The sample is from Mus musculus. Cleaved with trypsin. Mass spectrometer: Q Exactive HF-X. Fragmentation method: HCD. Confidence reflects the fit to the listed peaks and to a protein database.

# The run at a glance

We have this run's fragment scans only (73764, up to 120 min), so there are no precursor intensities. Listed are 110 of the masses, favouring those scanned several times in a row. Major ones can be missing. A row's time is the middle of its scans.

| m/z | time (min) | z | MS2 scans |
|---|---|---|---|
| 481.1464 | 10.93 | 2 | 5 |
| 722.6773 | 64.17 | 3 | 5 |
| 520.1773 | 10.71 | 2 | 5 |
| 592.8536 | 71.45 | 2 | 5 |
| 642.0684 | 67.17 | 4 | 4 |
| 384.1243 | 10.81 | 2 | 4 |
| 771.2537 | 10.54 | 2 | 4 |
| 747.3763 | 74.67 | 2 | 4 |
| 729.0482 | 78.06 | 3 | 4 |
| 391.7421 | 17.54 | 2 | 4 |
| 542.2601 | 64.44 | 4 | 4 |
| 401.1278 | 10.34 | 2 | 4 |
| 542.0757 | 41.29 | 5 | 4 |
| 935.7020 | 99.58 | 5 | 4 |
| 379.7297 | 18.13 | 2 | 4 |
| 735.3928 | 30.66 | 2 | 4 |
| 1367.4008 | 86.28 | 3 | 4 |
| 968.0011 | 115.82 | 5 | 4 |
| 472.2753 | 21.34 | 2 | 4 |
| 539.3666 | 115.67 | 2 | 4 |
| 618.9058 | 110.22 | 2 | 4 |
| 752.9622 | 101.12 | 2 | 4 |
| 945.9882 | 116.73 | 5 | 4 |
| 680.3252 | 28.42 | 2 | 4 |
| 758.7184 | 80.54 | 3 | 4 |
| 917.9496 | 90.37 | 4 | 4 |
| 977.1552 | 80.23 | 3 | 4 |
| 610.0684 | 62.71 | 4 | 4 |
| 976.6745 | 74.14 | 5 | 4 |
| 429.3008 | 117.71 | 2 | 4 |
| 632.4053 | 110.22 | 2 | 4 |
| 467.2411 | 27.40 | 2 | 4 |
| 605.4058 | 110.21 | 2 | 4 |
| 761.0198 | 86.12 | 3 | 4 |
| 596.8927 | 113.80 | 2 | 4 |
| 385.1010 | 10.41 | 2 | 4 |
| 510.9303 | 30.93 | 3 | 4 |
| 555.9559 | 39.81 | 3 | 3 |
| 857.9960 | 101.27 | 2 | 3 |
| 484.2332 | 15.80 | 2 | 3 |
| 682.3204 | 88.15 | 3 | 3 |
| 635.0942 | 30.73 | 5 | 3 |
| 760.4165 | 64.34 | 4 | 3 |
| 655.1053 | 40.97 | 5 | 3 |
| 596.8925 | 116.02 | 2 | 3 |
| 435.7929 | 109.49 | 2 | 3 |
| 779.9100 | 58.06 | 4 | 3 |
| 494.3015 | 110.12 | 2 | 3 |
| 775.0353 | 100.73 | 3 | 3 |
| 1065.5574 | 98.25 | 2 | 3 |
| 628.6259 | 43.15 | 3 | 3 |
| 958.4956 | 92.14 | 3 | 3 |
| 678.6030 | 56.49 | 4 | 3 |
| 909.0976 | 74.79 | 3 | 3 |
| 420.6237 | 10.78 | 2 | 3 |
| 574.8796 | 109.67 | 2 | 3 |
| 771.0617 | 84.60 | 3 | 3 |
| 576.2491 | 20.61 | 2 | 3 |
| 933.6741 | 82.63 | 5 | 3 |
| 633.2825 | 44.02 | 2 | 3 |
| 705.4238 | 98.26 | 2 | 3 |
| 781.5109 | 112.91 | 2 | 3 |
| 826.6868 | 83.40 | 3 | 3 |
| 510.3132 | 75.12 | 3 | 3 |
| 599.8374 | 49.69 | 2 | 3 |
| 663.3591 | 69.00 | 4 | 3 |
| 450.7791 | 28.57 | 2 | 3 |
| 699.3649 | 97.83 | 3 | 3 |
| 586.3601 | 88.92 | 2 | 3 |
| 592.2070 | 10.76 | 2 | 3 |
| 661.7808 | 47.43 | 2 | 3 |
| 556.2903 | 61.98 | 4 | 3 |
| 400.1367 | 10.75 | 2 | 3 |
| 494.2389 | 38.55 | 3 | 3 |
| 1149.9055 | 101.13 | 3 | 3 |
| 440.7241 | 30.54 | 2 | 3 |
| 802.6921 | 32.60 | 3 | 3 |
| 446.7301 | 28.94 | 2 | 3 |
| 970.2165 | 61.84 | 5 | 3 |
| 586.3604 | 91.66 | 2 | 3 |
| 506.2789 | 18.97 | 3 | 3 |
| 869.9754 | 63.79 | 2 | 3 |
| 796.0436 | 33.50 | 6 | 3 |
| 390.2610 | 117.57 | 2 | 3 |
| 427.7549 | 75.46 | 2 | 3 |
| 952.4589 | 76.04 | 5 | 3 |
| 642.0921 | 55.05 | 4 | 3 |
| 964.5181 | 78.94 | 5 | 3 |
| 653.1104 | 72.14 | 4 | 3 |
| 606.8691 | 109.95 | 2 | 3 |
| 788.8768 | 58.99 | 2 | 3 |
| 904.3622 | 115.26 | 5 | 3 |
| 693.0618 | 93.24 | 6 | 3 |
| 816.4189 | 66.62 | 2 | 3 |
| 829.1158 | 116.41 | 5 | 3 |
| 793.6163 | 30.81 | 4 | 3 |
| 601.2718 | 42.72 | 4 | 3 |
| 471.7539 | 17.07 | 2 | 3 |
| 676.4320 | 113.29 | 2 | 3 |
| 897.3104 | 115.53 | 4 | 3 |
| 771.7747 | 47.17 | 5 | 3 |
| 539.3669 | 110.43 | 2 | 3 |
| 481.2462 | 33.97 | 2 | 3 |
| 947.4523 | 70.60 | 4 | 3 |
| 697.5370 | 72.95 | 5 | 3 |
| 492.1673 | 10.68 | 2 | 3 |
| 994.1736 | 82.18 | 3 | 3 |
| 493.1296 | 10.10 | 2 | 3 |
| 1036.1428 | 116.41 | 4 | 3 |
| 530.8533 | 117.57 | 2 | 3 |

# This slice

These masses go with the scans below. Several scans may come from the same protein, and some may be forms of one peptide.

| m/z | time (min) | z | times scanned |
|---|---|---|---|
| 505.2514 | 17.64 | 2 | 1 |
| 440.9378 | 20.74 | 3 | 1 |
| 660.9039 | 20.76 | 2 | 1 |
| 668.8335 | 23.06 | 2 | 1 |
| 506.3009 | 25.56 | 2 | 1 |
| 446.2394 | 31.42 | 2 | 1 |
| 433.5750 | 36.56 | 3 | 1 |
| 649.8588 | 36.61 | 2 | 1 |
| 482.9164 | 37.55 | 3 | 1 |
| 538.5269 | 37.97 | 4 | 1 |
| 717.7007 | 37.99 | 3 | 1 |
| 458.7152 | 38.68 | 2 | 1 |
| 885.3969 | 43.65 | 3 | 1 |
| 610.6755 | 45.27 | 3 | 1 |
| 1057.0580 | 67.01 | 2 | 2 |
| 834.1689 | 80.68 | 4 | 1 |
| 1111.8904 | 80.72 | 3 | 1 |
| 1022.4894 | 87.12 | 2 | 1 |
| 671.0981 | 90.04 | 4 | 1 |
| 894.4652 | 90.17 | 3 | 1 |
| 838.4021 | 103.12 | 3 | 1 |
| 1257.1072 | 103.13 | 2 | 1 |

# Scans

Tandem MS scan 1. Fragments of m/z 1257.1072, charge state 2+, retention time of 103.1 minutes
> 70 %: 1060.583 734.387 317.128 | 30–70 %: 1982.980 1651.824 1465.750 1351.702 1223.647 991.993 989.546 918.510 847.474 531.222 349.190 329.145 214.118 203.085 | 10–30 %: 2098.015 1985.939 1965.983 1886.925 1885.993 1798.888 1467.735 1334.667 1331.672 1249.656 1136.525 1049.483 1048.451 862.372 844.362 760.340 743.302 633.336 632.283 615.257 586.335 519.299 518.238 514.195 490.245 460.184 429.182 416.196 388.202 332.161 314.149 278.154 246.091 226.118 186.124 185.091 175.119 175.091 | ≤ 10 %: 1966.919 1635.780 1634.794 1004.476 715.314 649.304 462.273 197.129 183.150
Candidate: AMNVDPSFWNQYAAAITNGLAMK
Probability correct: 0.99
Protein: Sal-like protein 3 (Sall3, Q62255)
Identified fragments: {"278.154": "y2", "349.190": "y3", "462.273": "y4", "519.299": "y5", "633.336": "y6", "734.387": "y7", "847.474": "y8", "918.510": "y9", "989.546": "y10", "1060.583": "y11", "1223.647": "y12", "1351.702": "y13", "1465.750": "y14", "1651.824": "y15", "1798.888": "y16", "1982.980": "y18", "991.993": "y18²⁺", "2098.015": "y19", "203.085": "b2", "317.128": "b3", "416.196": "b4", "531.222": "b5", "715.314": "b7", "862.372": "b8", "1048.451": "b9", "332.161": "y3-NH3", "1334.667": "y13-NH3", "1634.794": "y15-NH3", "514.195": "b5-NH3", "844.362": "b8-H2O", "175.091": "a2", "388.202": "a4", "185.091": "PS internal", "186.124": "NV-CO internal", "214.118": "NV internal", "246.091": "MN internal", "329.145": "NVD internal", "460.184": "MNVD internal", "518.238": "PSFW internal", "632.283": "PSFWN internal", "760.340": "PSFWNQ internal"}

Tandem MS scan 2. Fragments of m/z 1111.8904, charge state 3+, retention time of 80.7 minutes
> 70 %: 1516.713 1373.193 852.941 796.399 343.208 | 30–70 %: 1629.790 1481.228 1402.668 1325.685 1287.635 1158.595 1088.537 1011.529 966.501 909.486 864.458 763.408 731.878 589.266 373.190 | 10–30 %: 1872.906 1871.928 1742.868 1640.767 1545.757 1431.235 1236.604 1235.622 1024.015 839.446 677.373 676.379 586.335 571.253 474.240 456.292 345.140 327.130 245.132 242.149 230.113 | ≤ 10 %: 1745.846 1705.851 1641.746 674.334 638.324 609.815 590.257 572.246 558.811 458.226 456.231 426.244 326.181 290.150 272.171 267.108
Candidate: MLQTDPTARPTIHELLNDEFFTSGYIPAR
Probability correct: 0.99
Protein: Serine/threonine-protein kinase PLK1 (Plk1, Q07832)
Identified fragments: {"343.208": "y3", "456.292": "y4", "676.379": "y6", "763.408": "y7", "864.458": "y8", "1011.529": "y9", "1158.595": "y10", "1287.635": "y11", "1402.668": "y12", "1516.713": "y13", "1629.790": "y14", "1742.868": "y15", "1871.928": "y16", "1373.193": "y24²⁺", "1481.228": "y26²⁺", "245.132": "b2", "373.190": "b3", "474.240": "b4", "589.266": "b5", "1325.685": "b12", "731.878": "b13²⁺", "796.399": "b14²⁺", "852.941": "b15²⁺", "909.486": "b16²⁺", "966.501": "b17²⁺", "1024.015": "b18²⁺", "1088.537": "b19²⁺", "1235.622": "b21²⁺", "326.181": "y3-NH3", "456.231": "b4-H2O", "571.253": "b5-H2O", "572.246": "b5-NH3", "230.113": "QT internal", "242.149": "LQ internal", "267.108": "HE internal", "327.130": "QTD-H2O internal", "345.140": "QTD internal", "426.244": "PTAR internal", "458.226": "LQTD internal"}

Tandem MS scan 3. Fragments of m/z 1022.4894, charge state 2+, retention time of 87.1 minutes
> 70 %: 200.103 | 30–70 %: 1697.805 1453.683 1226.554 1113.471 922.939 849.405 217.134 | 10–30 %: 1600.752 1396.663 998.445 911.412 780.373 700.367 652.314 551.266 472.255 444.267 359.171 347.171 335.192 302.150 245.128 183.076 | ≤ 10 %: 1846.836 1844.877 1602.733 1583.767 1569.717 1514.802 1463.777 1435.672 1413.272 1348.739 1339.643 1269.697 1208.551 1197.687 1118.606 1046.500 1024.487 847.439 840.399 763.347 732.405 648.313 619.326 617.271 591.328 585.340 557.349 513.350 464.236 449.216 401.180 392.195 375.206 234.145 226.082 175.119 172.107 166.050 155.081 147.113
Candidate: AQFPFGGLLDSMQTSETSK
Probability correct: 0.99
Protein: Sal-like protein 3 (Sall3, Q62255)
Identified fragments: {"147.113": "y1", "234.145": "y2", "335.192": "y3", "464.236": "y4", "551.266": "y5", "652.314": "y6", "780.373": "y7", "911.412": "y8", "998.445": "y9", "1113.471": "y10", "1226.554": "y11", "1339.643": "y12", "1396.663": "y13", "1453.683": "y14", "1600.752": "y15", "1697.805": "y16", "849.405": "y16²⁺", "1844.877": "y17", "922.939": "y17²⁺", "200.103": "b2", "347.171": "b3", "648.313": "b6", "763.347": "y7-NH3", "1208.551": "y11-H2O", "1435.672": "y14-H2O", "840.399": "y16-H2O²⁺", "183.076": "b2-NH3", "172.107": "a2", "217.134": "FP-CO internal", "245.128": "FP internal", "302.150": "PFG internal", "359.171": "PFGG internal", "375.206": "FGGL internal", "392.195": "FPF internal", "449.216": "FPFG internal", "472.255": "PFGGL internal", "585.340": "PFGGLL internal"}

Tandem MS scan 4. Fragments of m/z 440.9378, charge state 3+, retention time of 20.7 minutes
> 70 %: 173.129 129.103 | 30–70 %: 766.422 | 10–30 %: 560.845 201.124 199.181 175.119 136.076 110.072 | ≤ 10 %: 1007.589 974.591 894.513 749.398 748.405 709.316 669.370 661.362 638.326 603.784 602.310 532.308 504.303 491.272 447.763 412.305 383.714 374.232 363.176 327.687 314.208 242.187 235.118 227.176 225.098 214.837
Candidate: SLLLKPHQKEK
Probability correct: 0.99
Protein: Serine/threonine-protein kinase PLK1 (Plk1, Q07832)
Identified fragments: {"532.308": "y4", "669.370": "y5", "766.422": "y6", "383.714": "y6²⁺", "894.513": "y7", "447.763": "y7²⁺", "1007.589": "y8", "504.303": "y8²⁺", "560.845": "y9²⁺", "374.232": "y9³⁺", "201.124": "b2", "314.208": "b3", "129.103": "y1-H2O", "748.405": "y6-H2O", "749.398": "y6-NH3", "173.129": "a2", "199.181": "LL-CO internal", "227.176": "LL internal", "235.118": "PH internal", "242.187": "LK internal", "363.176": "PHQ internal", "491.272": "KPHQ internal", "110.072": "H immonium"}

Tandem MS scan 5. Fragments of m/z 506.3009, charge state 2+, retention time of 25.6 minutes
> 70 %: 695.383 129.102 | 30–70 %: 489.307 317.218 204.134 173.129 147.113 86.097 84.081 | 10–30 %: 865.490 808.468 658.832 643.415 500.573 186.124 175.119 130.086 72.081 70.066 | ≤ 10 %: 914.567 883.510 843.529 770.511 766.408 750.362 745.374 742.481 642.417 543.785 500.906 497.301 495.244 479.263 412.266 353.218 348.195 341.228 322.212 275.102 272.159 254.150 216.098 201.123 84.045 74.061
Candidate: LARAPADLGK
Probability correct: 0.99
Protein: Serine/threonine-protein kinase PLK1 (Plk1, Q07832)
Identified fragments: {"147.113": "y1", "204.134": "y2", "317.218": "y3", "341.228": "b3", "412.266": "b4", "695.383": "b7", "348.195": "b7²⁺", "808.468": "b8", "865.490": "b9", "129.102": "y1-H2O", "130.086": "y1-NH3", "186.124": "y2-H2O", "497.301": "p-H2O²⁺", "70.066": "P immonium", "84.081": "K-NH3 immonium", "86.097": "L/I immonium"}

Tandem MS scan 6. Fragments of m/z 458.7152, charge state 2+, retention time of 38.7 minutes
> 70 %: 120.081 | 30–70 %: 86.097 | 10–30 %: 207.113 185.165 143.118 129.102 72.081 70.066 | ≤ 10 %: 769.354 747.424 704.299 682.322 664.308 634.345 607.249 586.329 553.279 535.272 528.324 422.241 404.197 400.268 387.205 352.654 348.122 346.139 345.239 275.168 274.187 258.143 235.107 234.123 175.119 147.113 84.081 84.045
Candidate: FSEMFQK
Probability correct: 0.99
Protein: Sal-like protein 3 (Sall3, Q62255)
Identified fragments: {"147.113": "y1", "275.168": "y2", "422.241": "y3", "553.279": "y4", "682.322": "y5", "769.354": "y6", "235.107": "b2", "129.102": "y1-H2O", "258.143": "y2-NH3", "535.272": "y4-H2O", "664.308": "y5-H2O", "346.139": "b3-H2O", "207.113": "a2", "348.122": "SEM internal", "84.045": "E-H2O immonium", "84.081": "K-NH3 immonium", "120.081": "F immonium"}

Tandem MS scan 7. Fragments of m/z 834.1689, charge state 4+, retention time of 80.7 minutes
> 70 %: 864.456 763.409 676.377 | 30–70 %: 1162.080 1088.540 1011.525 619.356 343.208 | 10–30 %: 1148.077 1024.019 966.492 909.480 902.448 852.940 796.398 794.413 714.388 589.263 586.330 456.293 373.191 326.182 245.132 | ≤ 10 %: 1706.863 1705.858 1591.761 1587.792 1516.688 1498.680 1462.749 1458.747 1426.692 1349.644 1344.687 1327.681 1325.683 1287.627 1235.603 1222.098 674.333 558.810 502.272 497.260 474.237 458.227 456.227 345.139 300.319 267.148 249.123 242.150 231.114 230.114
Same neutral mass as scan 2, at another charge and at about the same time. Shared peaks include scan 2's y3, y4, y6, y7, y8, y9, y11 and y13.
Candidate: MLQTDPTARPTIHELLNDEFFTSGYIPAR
Probability correct: 0.99
Protein: Serine/threonine-protein kinase PLK1 (Plk1, Q07832)
Identified fragments: {"343.208": "y3", "456.293": "y4", "619.356": "y5", "676.377": "y6", "763.409": "y7", "864.456": "y8", "1011.525": "y9", "1287.627": "y11", "1516.688": "y13", "245.132": "b2", "373.191": "b3", "474.237": "b4", "589.263": "b5", "1325.683": "b12", "1462.749": "b13", "796.398": "b14²⁺", "852.940": "b15²⁺", "909.480": "b16²⁺", "966.492": "b17²⁺", "1024.019": "b18²⁺", "1088.540": "b19²⁺", "1162.080": "b20²⁺", "1235.603": "b21²⁺", "326.182": "y3-NH3", "497.260": "y9-H2O²⁺", "1498.680": "y13-H2O", "456.227": "b4-H2O", "1349.644": "b24-NH3²⁺", "230.114": "QT internal", "231.114": "FT-H2O internal", "242.150": "LQ internal", "249.123": "FT internal", "345.139": "QTD internal", "458.227": "LQTD internal"}

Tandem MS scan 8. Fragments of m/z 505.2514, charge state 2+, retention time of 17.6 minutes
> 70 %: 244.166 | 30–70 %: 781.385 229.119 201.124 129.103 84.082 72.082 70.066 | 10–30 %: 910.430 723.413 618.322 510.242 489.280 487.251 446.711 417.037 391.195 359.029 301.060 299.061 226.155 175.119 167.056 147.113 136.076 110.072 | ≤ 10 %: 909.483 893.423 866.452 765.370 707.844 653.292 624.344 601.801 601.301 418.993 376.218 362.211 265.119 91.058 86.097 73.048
Candidate: VEYEGERK
Probability correct: 0.99
Protein: Serine/threonine-protein kinase PLK1 (Plk1, Q07832)
Identified fragments: {"147.113": "y1", "489.280": "y4", "618.322": "y5", "781.385": "y6", "391.195": "y6²⁺", "910.430": "y7", "229.119": "b2", "129.103": "y1-H2O", "601.301": "y5-NH3", "446.711": "y7-H2O²⁺", "201.124": "a2", "72.082": "V immonium", "84.082": "K-NH3 immonium", "136.076": "Y immonium"}

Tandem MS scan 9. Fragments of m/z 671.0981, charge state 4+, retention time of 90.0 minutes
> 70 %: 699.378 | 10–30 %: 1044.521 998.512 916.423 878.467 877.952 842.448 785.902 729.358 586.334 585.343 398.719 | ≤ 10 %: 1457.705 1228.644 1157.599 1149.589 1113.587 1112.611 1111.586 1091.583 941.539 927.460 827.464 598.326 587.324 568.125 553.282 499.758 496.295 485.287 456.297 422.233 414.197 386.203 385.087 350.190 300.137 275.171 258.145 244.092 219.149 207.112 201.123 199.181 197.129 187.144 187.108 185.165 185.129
Relative to scan 6, this peptide measures about 1764.95 Da heavier. The peaks in common include scan 6's y2, y3 and y4.
Candidate: RLSVENPMALLGGDALKFSEMFQK
Probability correct: 0.99
Protein: Sal-like protein 3 (Sall3, Q62255)
Identified fragments: {"275.171": "y2", "422.233": "y3", "553.282": "y4", "916.423": "y7", "1044.521": "y8", "1157.599": "y9", "1228.644": "y10", "1457.705": "y13", "729.358": "y13²⁺", "785.902": "y14²⁺", "842.448": "y15²⁺", "877.952": "y16²⁺", "456.297": "b4", "585.343": "b5", "699.378": "b6", "350.190": "b6²⁺", "398.719": "b7²⁺", "927.460": "b8", "998.512": "b9", "499.758": "b9²⁺", "1111.586": "b10", "258.145": "y2-NH3", "185.129": "AL internal", "187.108": "SV internal", "201.123": "LS internal", "244.092": "EN internal", "300.137": "PMA internal"}

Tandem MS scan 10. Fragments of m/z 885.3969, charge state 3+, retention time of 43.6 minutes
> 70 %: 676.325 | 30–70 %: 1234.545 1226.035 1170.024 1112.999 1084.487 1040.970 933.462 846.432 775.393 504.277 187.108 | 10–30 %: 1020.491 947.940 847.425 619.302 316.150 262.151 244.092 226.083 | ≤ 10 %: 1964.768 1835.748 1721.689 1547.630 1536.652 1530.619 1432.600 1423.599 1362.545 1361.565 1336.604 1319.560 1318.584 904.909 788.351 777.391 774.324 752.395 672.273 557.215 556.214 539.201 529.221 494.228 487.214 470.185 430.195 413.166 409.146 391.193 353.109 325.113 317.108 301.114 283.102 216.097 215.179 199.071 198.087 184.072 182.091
Candidate: SVENGSGESDRLSNDSSSAVGDLESR
Probability correct: 0.99
Protein: Sal-like protein 3 (Sall3, Q62255)
Identified fragments: {"262.151": "y2", "391.193": "y3", "504.277": "y4", "619.302": "y5", "676.325": "y6", "775.393": "y7", "846.432": "y8", "933.462": "y9", "1020.491": "y10", "1336.604": "y13", "947.940": "y18²⁺", "1040.970": "y20²⁺", "1084.487": "y21²⁺", "1112.999": "y22²⁺", "1170.024": "y23²⁺", "1234.545": "y24²⁺", "187.108": "b2", "316.150": "b3", "430.195": "b4", "487.214": "b5", "1318.584": "b13", "774.324": "b15²⁺", "1319.560": "y13-NH3", "1226.035": "y24-NH3²⁺", "413.166": "b4-NH3", "470.185": "b5-NH3", "557.215": "b6-NH3", "1530.619": "b15-NH3", "216.097": "EN-CO internal", "226.083": "EN-H2O internal", "244.092": "EN internal", "283.102": "ENG-H2O internal", "301.114": "ENG internal", "317.108": "SND internal"}

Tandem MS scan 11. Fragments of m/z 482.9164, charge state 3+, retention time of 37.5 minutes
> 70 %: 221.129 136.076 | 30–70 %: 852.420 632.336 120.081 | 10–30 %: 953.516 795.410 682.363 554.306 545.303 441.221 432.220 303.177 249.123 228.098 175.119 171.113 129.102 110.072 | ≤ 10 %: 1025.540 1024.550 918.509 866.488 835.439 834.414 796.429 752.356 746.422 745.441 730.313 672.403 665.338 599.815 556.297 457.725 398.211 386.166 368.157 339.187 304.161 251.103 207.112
Candidate: TFSSASALQIHER
Probability correct: 0.99
Protein: Sal-like protein 3 (Sall3, Q62255)
Identified fragments: {"175.119": "y1", "304.161": "y2", "441.221": "y3", "554.306": "y4", "682.363": "y5", "866.488": "y7", "953.516": "y8", "1024.550": "y9", "556.297": "y10²⁺", "599.815": "y11²⁺", "249.123": "b2", "665.338": "y5-NH3", "221.129": "a2", "110.072": "H immonium", "120.081": "F immonium"}
Likely co-fragmented peptide: LGYSLEQR, charge 2, m/z 483.26; its peaks: b2 171.113, y2 303.177, y3 432.220, y4 545.303, y5 632.336, y7 852.420

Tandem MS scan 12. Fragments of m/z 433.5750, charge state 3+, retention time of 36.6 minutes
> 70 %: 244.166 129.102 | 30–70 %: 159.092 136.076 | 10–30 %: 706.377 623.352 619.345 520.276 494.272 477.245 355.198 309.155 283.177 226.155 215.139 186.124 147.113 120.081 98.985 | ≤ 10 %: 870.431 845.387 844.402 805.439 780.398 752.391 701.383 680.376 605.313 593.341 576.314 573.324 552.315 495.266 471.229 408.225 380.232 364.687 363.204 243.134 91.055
Candidate: GKPPNVSVFEPK
Probability correct: 0.99
Protein: Sal-like protein 3 (Sall3, Q62255)
Identified fragments: {"147.113": "y1", "244.166": "y2", "520.276": "y4", "619.345": "y5", "706.377": "y6", "805.439": "y7", "186.124": "b2", "283.177": "b3", "380.232": "b4", "494.272": "b5", "593.341": "b6", "680.376": "b7", "129.102": "y1-H2O", "226.155": "y2-H2O", "355.198": "y3-H2O", "363.204": "b4-NH3", "477.245": "b5-NH3", "576.314": "b6-NH3", "309.155": "PPN internal", "408.225": "PPNV internal", "120.081": "F immonium"}

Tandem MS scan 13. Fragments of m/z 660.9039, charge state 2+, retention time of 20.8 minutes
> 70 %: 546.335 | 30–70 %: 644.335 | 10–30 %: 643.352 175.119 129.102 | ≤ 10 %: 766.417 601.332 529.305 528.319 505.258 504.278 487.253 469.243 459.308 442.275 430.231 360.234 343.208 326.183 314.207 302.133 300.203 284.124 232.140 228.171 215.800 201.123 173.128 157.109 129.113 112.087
The same neutral mass as scan 4, at another charge and at about the same time. The peaks in common include that scan's b2, b3 and y6.
Candidate: SLLLKPHQKEK
Probability correct: 0.90
Protein: Serine/threonine-protein kinase PLK1 (Plk1, Q07832)
Identified fragments: {"766.417": "y6", "201.123": "b2", "314.207": "b3", "129.102": "y1-H2O", "326.183": "y5-H2O²⁺", "173.128": "a2"}

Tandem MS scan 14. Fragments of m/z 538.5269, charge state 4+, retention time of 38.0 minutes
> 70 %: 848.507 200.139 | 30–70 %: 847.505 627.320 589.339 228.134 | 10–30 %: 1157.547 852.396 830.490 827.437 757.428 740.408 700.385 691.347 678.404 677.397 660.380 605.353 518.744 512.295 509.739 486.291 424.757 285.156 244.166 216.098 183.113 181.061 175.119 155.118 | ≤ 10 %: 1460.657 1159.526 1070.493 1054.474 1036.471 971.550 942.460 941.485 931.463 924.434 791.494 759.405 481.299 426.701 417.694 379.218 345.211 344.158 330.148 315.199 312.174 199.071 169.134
Candidate: ERGPSHSTPSLASSPAPTMIK
Probability correct: 0.90
Protein: a variant or close relative of Sal-like protein 3 (Sall3, Q62255)
Identified fragments: {"589.339": "y5", "660.380": "y6", "757.428": "y7", "379.218": "y7²⁺", "852.396": "b8", "426.701": "b8²⁺", "518.744": "b10²⁺", "740.408": "y7-NH3", "827.437": "y8-NH3", "417.694": "b8-H2O²⁺", "509.739": "b10-H2O²⁺", "330.148": "PTM internal"}
Likely co-fragmented peptide: NIGLGFKTPK, charge 2, m/z 537.82; its peaks: b2 228.134, y2 244.166, b3 285.156, y3 345.211, y6 677.397, y8 847.505

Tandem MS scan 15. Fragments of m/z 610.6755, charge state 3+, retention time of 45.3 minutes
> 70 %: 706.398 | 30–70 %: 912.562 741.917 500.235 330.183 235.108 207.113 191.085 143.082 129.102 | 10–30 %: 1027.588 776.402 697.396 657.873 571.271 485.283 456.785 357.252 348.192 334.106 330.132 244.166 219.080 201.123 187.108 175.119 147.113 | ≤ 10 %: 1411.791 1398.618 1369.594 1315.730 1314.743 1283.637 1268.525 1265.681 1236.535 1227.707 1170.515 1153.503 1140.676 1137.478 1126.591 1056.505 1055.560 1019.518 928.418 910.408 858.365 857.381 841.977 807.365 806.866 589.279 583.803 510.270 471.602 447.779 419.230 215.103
Candidate: FSIAPSSLDPSSRKPLK
Probability correct: 0.99
Protein: Serine/threonine-protein kinase PLK1 (Plk1, Q07832)
Identified fragments: {"147.113": "y1", "357.252": "y3", "912.562": "y8", "456.785": "y8²⁺", "1027.588": "y9", "1140.676": "y10", "1227.707": "y11", "1314.743": "y12", "657.873": "y12²⁺", "1411.791": "y13", "706.398": "y13²⁺", "741.917": "y14²⁺", "841.977": "y16²⁺", "235.108": "b2", "348.192": "b3", "419.230": "b4", "129.102": "y1-H2O", "447.779": "y8-H2O²⁺", "697.396": "y13-H2O²⁺", "330.183": "b3-H2O", "207.113": "a2", "201.123": "SI internal", "500.235": "PSSLD internal"}

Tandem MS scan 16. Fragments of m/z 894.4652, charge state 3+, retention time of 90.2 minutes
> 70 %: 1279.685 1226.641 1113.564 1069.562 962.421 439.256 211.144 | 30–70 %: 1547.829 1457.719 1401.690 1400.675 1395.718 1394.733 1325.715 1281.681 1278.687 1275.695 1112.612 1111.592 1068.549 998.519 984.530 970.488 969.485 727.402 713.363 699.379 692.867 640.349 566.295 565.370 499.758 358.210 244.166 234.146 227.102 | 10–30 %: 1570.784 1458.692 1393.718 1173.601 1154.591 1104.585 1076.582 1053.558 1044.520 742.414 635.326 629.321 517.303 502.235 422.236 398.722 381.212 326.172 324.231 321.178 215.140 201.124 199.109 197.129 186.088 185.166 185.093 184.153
The same neutral mass as scan 9, in a different charge state and at about the same time. Recurring here: that scan's b6, b7²⁺, b9, b9²⁺, b10, y3, y8 and y13.
Candidate: RLSVENPMALLGGDALKFSEMFQK
Probability correct: 0.90
Protein: Sal-like protein 3 (Sall3, Q62255)
Identified fragments: {"422.236": "y3", "1044.520": "y8", "1400.675": "y12", "1457.719": "y13", "1570.784": "y14", "1113.564": "y20²⁺", "699.379": "b6", "398.722": "b7²⁺", "998.519": "b9", "499.758": "b9²⁺", "1111.592": "b10", "1281.681": "b12", "1154.591": "y21-NH3²⁺", "1401.690": "y12+i"}

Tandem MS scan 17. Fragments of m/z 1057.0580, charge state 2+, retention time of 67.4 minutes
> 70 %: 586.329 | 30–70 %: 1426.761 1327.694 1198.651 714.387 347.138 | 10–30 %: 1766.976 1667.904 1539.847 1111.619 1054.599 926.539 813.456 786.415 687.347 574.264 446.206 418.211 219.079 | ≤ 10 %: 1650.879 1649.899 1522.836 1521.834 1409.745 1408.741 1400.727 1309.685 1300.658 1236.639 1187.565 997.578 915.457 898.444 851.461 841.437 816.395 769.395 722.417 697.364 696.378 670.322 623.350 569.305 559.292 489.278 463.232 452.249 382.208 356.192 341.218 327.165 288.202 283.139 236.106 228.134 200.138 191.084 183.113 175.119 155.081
Candidate: unknown

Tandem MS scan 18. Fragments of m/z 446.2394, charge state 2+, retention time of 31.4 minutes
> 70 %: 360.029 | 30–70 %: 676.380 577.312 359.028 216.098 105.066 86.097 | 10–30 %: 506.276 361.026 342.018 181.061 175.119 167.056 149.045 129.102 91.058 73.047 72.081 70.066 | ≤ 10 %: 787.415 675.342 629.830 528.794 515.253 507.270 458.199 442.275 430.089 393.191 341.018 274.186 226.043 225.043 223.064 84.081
Candidate: SQVALMSR
Probability correct: 0.99
Protein: Sal-like protein 3 (Sall3, Q62255)
Identified fragments: {"175.119": "y1", "393.191": "y3", "506.276": "y4", "577.312": "y5", "676.380": "y6", "216.098": "b2", "787.415": "y7-NH3", "72.081": "V immonium", "86.097": "L/I immonium"}

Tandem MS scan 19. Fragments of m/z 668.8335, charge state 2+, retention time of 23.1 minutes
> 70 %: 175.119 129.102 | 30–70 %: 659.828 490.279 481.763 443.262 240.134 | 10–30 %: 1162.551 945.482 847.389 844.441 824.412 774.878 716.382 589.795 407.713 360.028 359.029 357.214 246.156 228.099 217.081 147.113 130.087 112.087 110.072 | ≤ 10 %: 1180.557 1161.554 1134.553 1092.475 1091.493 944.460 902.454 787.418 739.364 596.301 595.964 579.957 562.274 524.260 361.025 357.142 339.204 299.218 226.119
Candidate: ASSETGASRPFAR
Probability correct: 0.99
Protein: Sal-like protein 3 (Sall3, Q62255)
Identified fragments: {"175.119": "y1", "246.156": "y2", "490.279": "y4", "481.763": "y9²⁺", "589.795": "y11²⁺", "847.389": "b9", "944.460": "b10", "1091.493": "b11", "1162.551": "b12", "716.382": "y6-NH3", "787.418": "y7-NH3", "844.441": "y8-NH3", "945.482": "y9-NH3", "1161.554": "y11-NH3", "228.099": "b3-H2O", "357.142": "b4-H2O", "1134.553": "a12", "659.828": "p-H2O²⁺", "217.081": "SE internal", "112.087": "R-NH3 immonium"}

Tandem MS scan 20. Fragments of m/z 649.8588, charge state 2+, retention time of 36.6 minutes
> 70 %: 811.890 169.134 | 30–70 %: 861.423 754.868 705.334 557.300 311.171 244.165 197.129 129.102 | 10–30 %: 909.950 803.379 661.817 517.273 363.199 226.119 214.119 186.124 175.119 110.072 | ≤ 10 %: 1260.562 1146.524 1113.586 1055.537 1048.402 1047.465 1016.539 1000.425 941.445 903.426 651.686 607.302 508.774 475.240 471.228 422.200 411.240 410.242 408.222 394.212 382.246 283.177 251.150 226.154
The same neutral mass as scan 12, in a different charge state and at about the same time. The peaks in common include that scan's b2, b3 and y2.
Candidate: GKPPNVSVFEPK
Probability correct: 0.90
Protein: Sal-like protein 3 (Sall3, Q62255)
Identified fragments: {"244.165": "y2", "1016.539": "y9", "508.774": "y9²⁺", "1113.586": "y10", "557.300": "y10²⁺", "186.124": "b2", "283.177": "b3", "129.102": "y1-H2O", "226.154": "y2-H2O", "363.199": "b4-NH3", "311.171": "PNV internal", "408.222": "PPNV internal"}

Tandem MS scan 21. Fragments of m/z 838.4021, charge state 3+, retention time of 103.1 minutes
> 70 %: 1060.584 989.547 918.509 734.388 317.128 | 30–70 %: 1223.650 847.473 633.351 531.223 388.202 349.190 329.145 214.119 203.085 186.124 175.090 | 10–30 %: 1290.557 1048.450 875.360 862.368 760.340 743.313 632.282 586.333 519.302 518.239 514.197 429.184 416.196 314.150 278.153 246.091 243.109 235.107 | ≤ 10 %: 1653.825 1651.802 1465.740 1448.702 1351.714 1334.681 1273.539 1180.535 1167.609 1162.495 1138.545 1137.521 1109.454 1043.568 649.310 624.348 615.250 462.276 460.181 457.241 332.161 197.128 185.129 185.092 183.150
Same neutral mass as scan 1, at another charge and at about the same time. The peaks in common include that scan's y7, y8, y9, y10, y11, y12, y13 and y14.
Candidate: AMNVDPSFWNQYAAAITNGLAMK
Probability correct: 0.99
Protein: Sal-like protein 3 (Sall3, Q62255)
Identified fragments: {"278.153": "y2", "349.190": "y3", "462.276": "y4", "519.302": "y5", "734.388": "y7", "847.473": "y8", "918.509": "y9", "989.547": "y10", "1060.584": "y11", "1223.650": "y12", "1351.714": "y13", "1465.740": "y14", "203.085": "b2", "317.128": "b3", "416.196": "b4", "531.223": "b5", "862.368": "b8", "1048.450": "b9", "1162.495": "b10", "1290.557": "b11", "332.161": "y3-NH3", "1334.681": "y13-NH3", "514.197": "b5-NH3", "1273.539": "b11-NH3", "175.090": "a2", "388.202": "a4", "185.092": "PS internal", "185.129": "AI internal", "186.124": "NV-CO internal", "214.119": "NV internal", "235.107": "SF internal", "243.109": "NQ internal", "246.091": "MN internal", "329.145": "NVD internal", "518.239": "PSFW internal", "632.282": "PSFWN internal", "760.340": "PSFWNQ internal"}

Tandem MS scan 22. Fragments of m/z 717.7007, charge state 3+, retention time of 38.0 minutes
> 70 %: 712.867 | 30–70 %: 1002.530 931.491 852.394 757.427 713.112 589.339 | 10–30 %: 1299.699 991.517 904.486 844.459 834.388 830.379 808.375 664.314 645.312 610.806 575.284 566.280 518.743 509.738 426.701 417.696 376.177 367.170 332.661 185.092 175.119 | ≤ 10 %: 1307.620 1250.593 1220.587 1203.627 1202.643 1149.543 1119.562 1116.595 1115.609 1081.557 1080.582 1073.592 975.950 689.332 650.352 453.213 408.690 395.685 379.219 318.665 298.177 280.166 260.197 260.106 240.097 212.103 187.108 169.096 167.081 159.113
The same neutral mass as scan 14, in a different charge state and at about the same time. Shared peaks include scan 14's b8, b8²⁺, b10²⁺, y5, y7 and y7²⁺.
Candidate: ERGPSHSTPSLASSPAPTMIK
Probability correct: 0.99
Protein: a variant or close relative of Sal-like protein 3 (Sall3, Q62255)
Identified fragments: {"260.197": "y2", "589.339": "y5", "757.427": "y7", "379.219": "y7²⁺", "844.459": "y8", "931.491": "y9", "1002.530": "y10", "1115.609": "y11", "1202.643": "y12", "1299.699": "y13", "650.352": "y13²⁺", "664.314": "b6", "332.661": "b6²⁺", "376.177": "b7²⁺", "852.394": "b8", "426.701": "b8²⁺", "518.743": "b10²⁺", "575.284": "b11²⁺", "1220.587": "b12", "610.806": "b12²⁺", "1307.620": "b13", "212.103": "b4-NH3²⁺", "367.170": "b7-H2O²⁺", "834.388": "b8-H2O", "417.696": "b8-H2O²⁺", "509.738": "b10-H2O²⁺", "566.280": "b11-H2O²⁺", "645.312": "b13-H2O²⁺", "167.081": "PS-H2O internal", "169.096": "PA internal", "185.092": "PS internal", "280.166": "PSL-H2O internal", "298.177": "PSL internal"}

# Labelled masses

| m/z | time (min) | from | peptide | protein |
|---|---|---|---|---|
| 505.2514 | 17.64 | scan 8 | VEYEGERK | Plk1 |
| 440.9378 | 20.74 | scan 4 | SLLLKPHQKEK | Plk1 |
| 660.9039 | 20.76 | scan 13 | SLLLKPHQKEK | Plk1 |
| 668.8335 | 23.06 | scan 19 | ASSETGASRPFAR | Sall3 |
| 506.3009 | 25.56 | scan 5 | LARAPADLGK | Plk1 |
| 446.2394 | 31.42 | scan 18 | SQVALMSR | Sall3 |
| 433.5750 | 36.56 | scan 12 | GKPPNVSVFEPK | Sall3 |
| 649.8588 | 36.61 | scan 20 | GKPPNVSVFEPK | Sall3 |
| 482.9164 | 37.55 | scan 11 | TFSSASALQIHER | Sall3 |
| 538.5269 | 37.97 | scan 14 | ERGPSHSTPSLASSPAPTMIK | a variant or close relative of Sall3 |
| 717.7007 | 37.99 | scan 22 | ERGPSHSTPSLASSPAPTMIK | a variant or close relative of Sall3 |
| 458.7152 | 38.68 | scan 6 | FSEMFQK | Sall3 |
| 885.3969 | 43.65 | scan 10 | SVENGSGESDRLSNDSSSAVGDLESR | Sall3 |
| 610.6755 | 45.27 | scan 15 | FSIAPSSLDPSSRKPLK | Plk1 |
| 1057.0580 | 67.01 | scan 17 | unassigned | - |
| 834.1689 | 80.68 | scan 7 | MLQTDPTARPTIHELLNDEFFTSGYIPAR | Plk1 |
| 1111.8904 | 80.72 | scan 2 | MLQTDPTARPTIHELLNDEFFTSGYIPAR | Plk1 |
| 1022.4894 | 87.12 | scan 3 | AQFPFGGLLDSMQTSETSK | Sall3 |
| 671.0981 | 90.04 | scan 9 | RLSVENPMALLGGDALKFSEMFQK | Sall3 |
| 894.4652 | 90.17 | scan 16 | RLSVENPMALLGGDALKFSEMFQK | Sall3 |
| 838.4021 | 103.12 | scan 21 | AMNVDPSFWNQYAAAITNGLAMK | Sall3 |
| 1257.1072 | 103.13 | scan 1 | AMNVDPSFWNQYAAAITNGLAMK | Sall3 |

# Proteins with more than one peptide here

- Scans 1, 3, 6, 9, 10, 11, 12, 14, 16, 18, 19, 20, 21 and 22: 10 peptides of Sal-like protein 3 (Sall3, Q62255) or of its close relatives.
- Scans 2, 4, 5, 7, 8, 13 and 15: 5 peptides of Serine/threonine-protein kinase PLK1 (Plk1, Q07832). These scans cover residues 10-19, 87-97, 201-208, 285-313 and 325-341 of its 603 residues.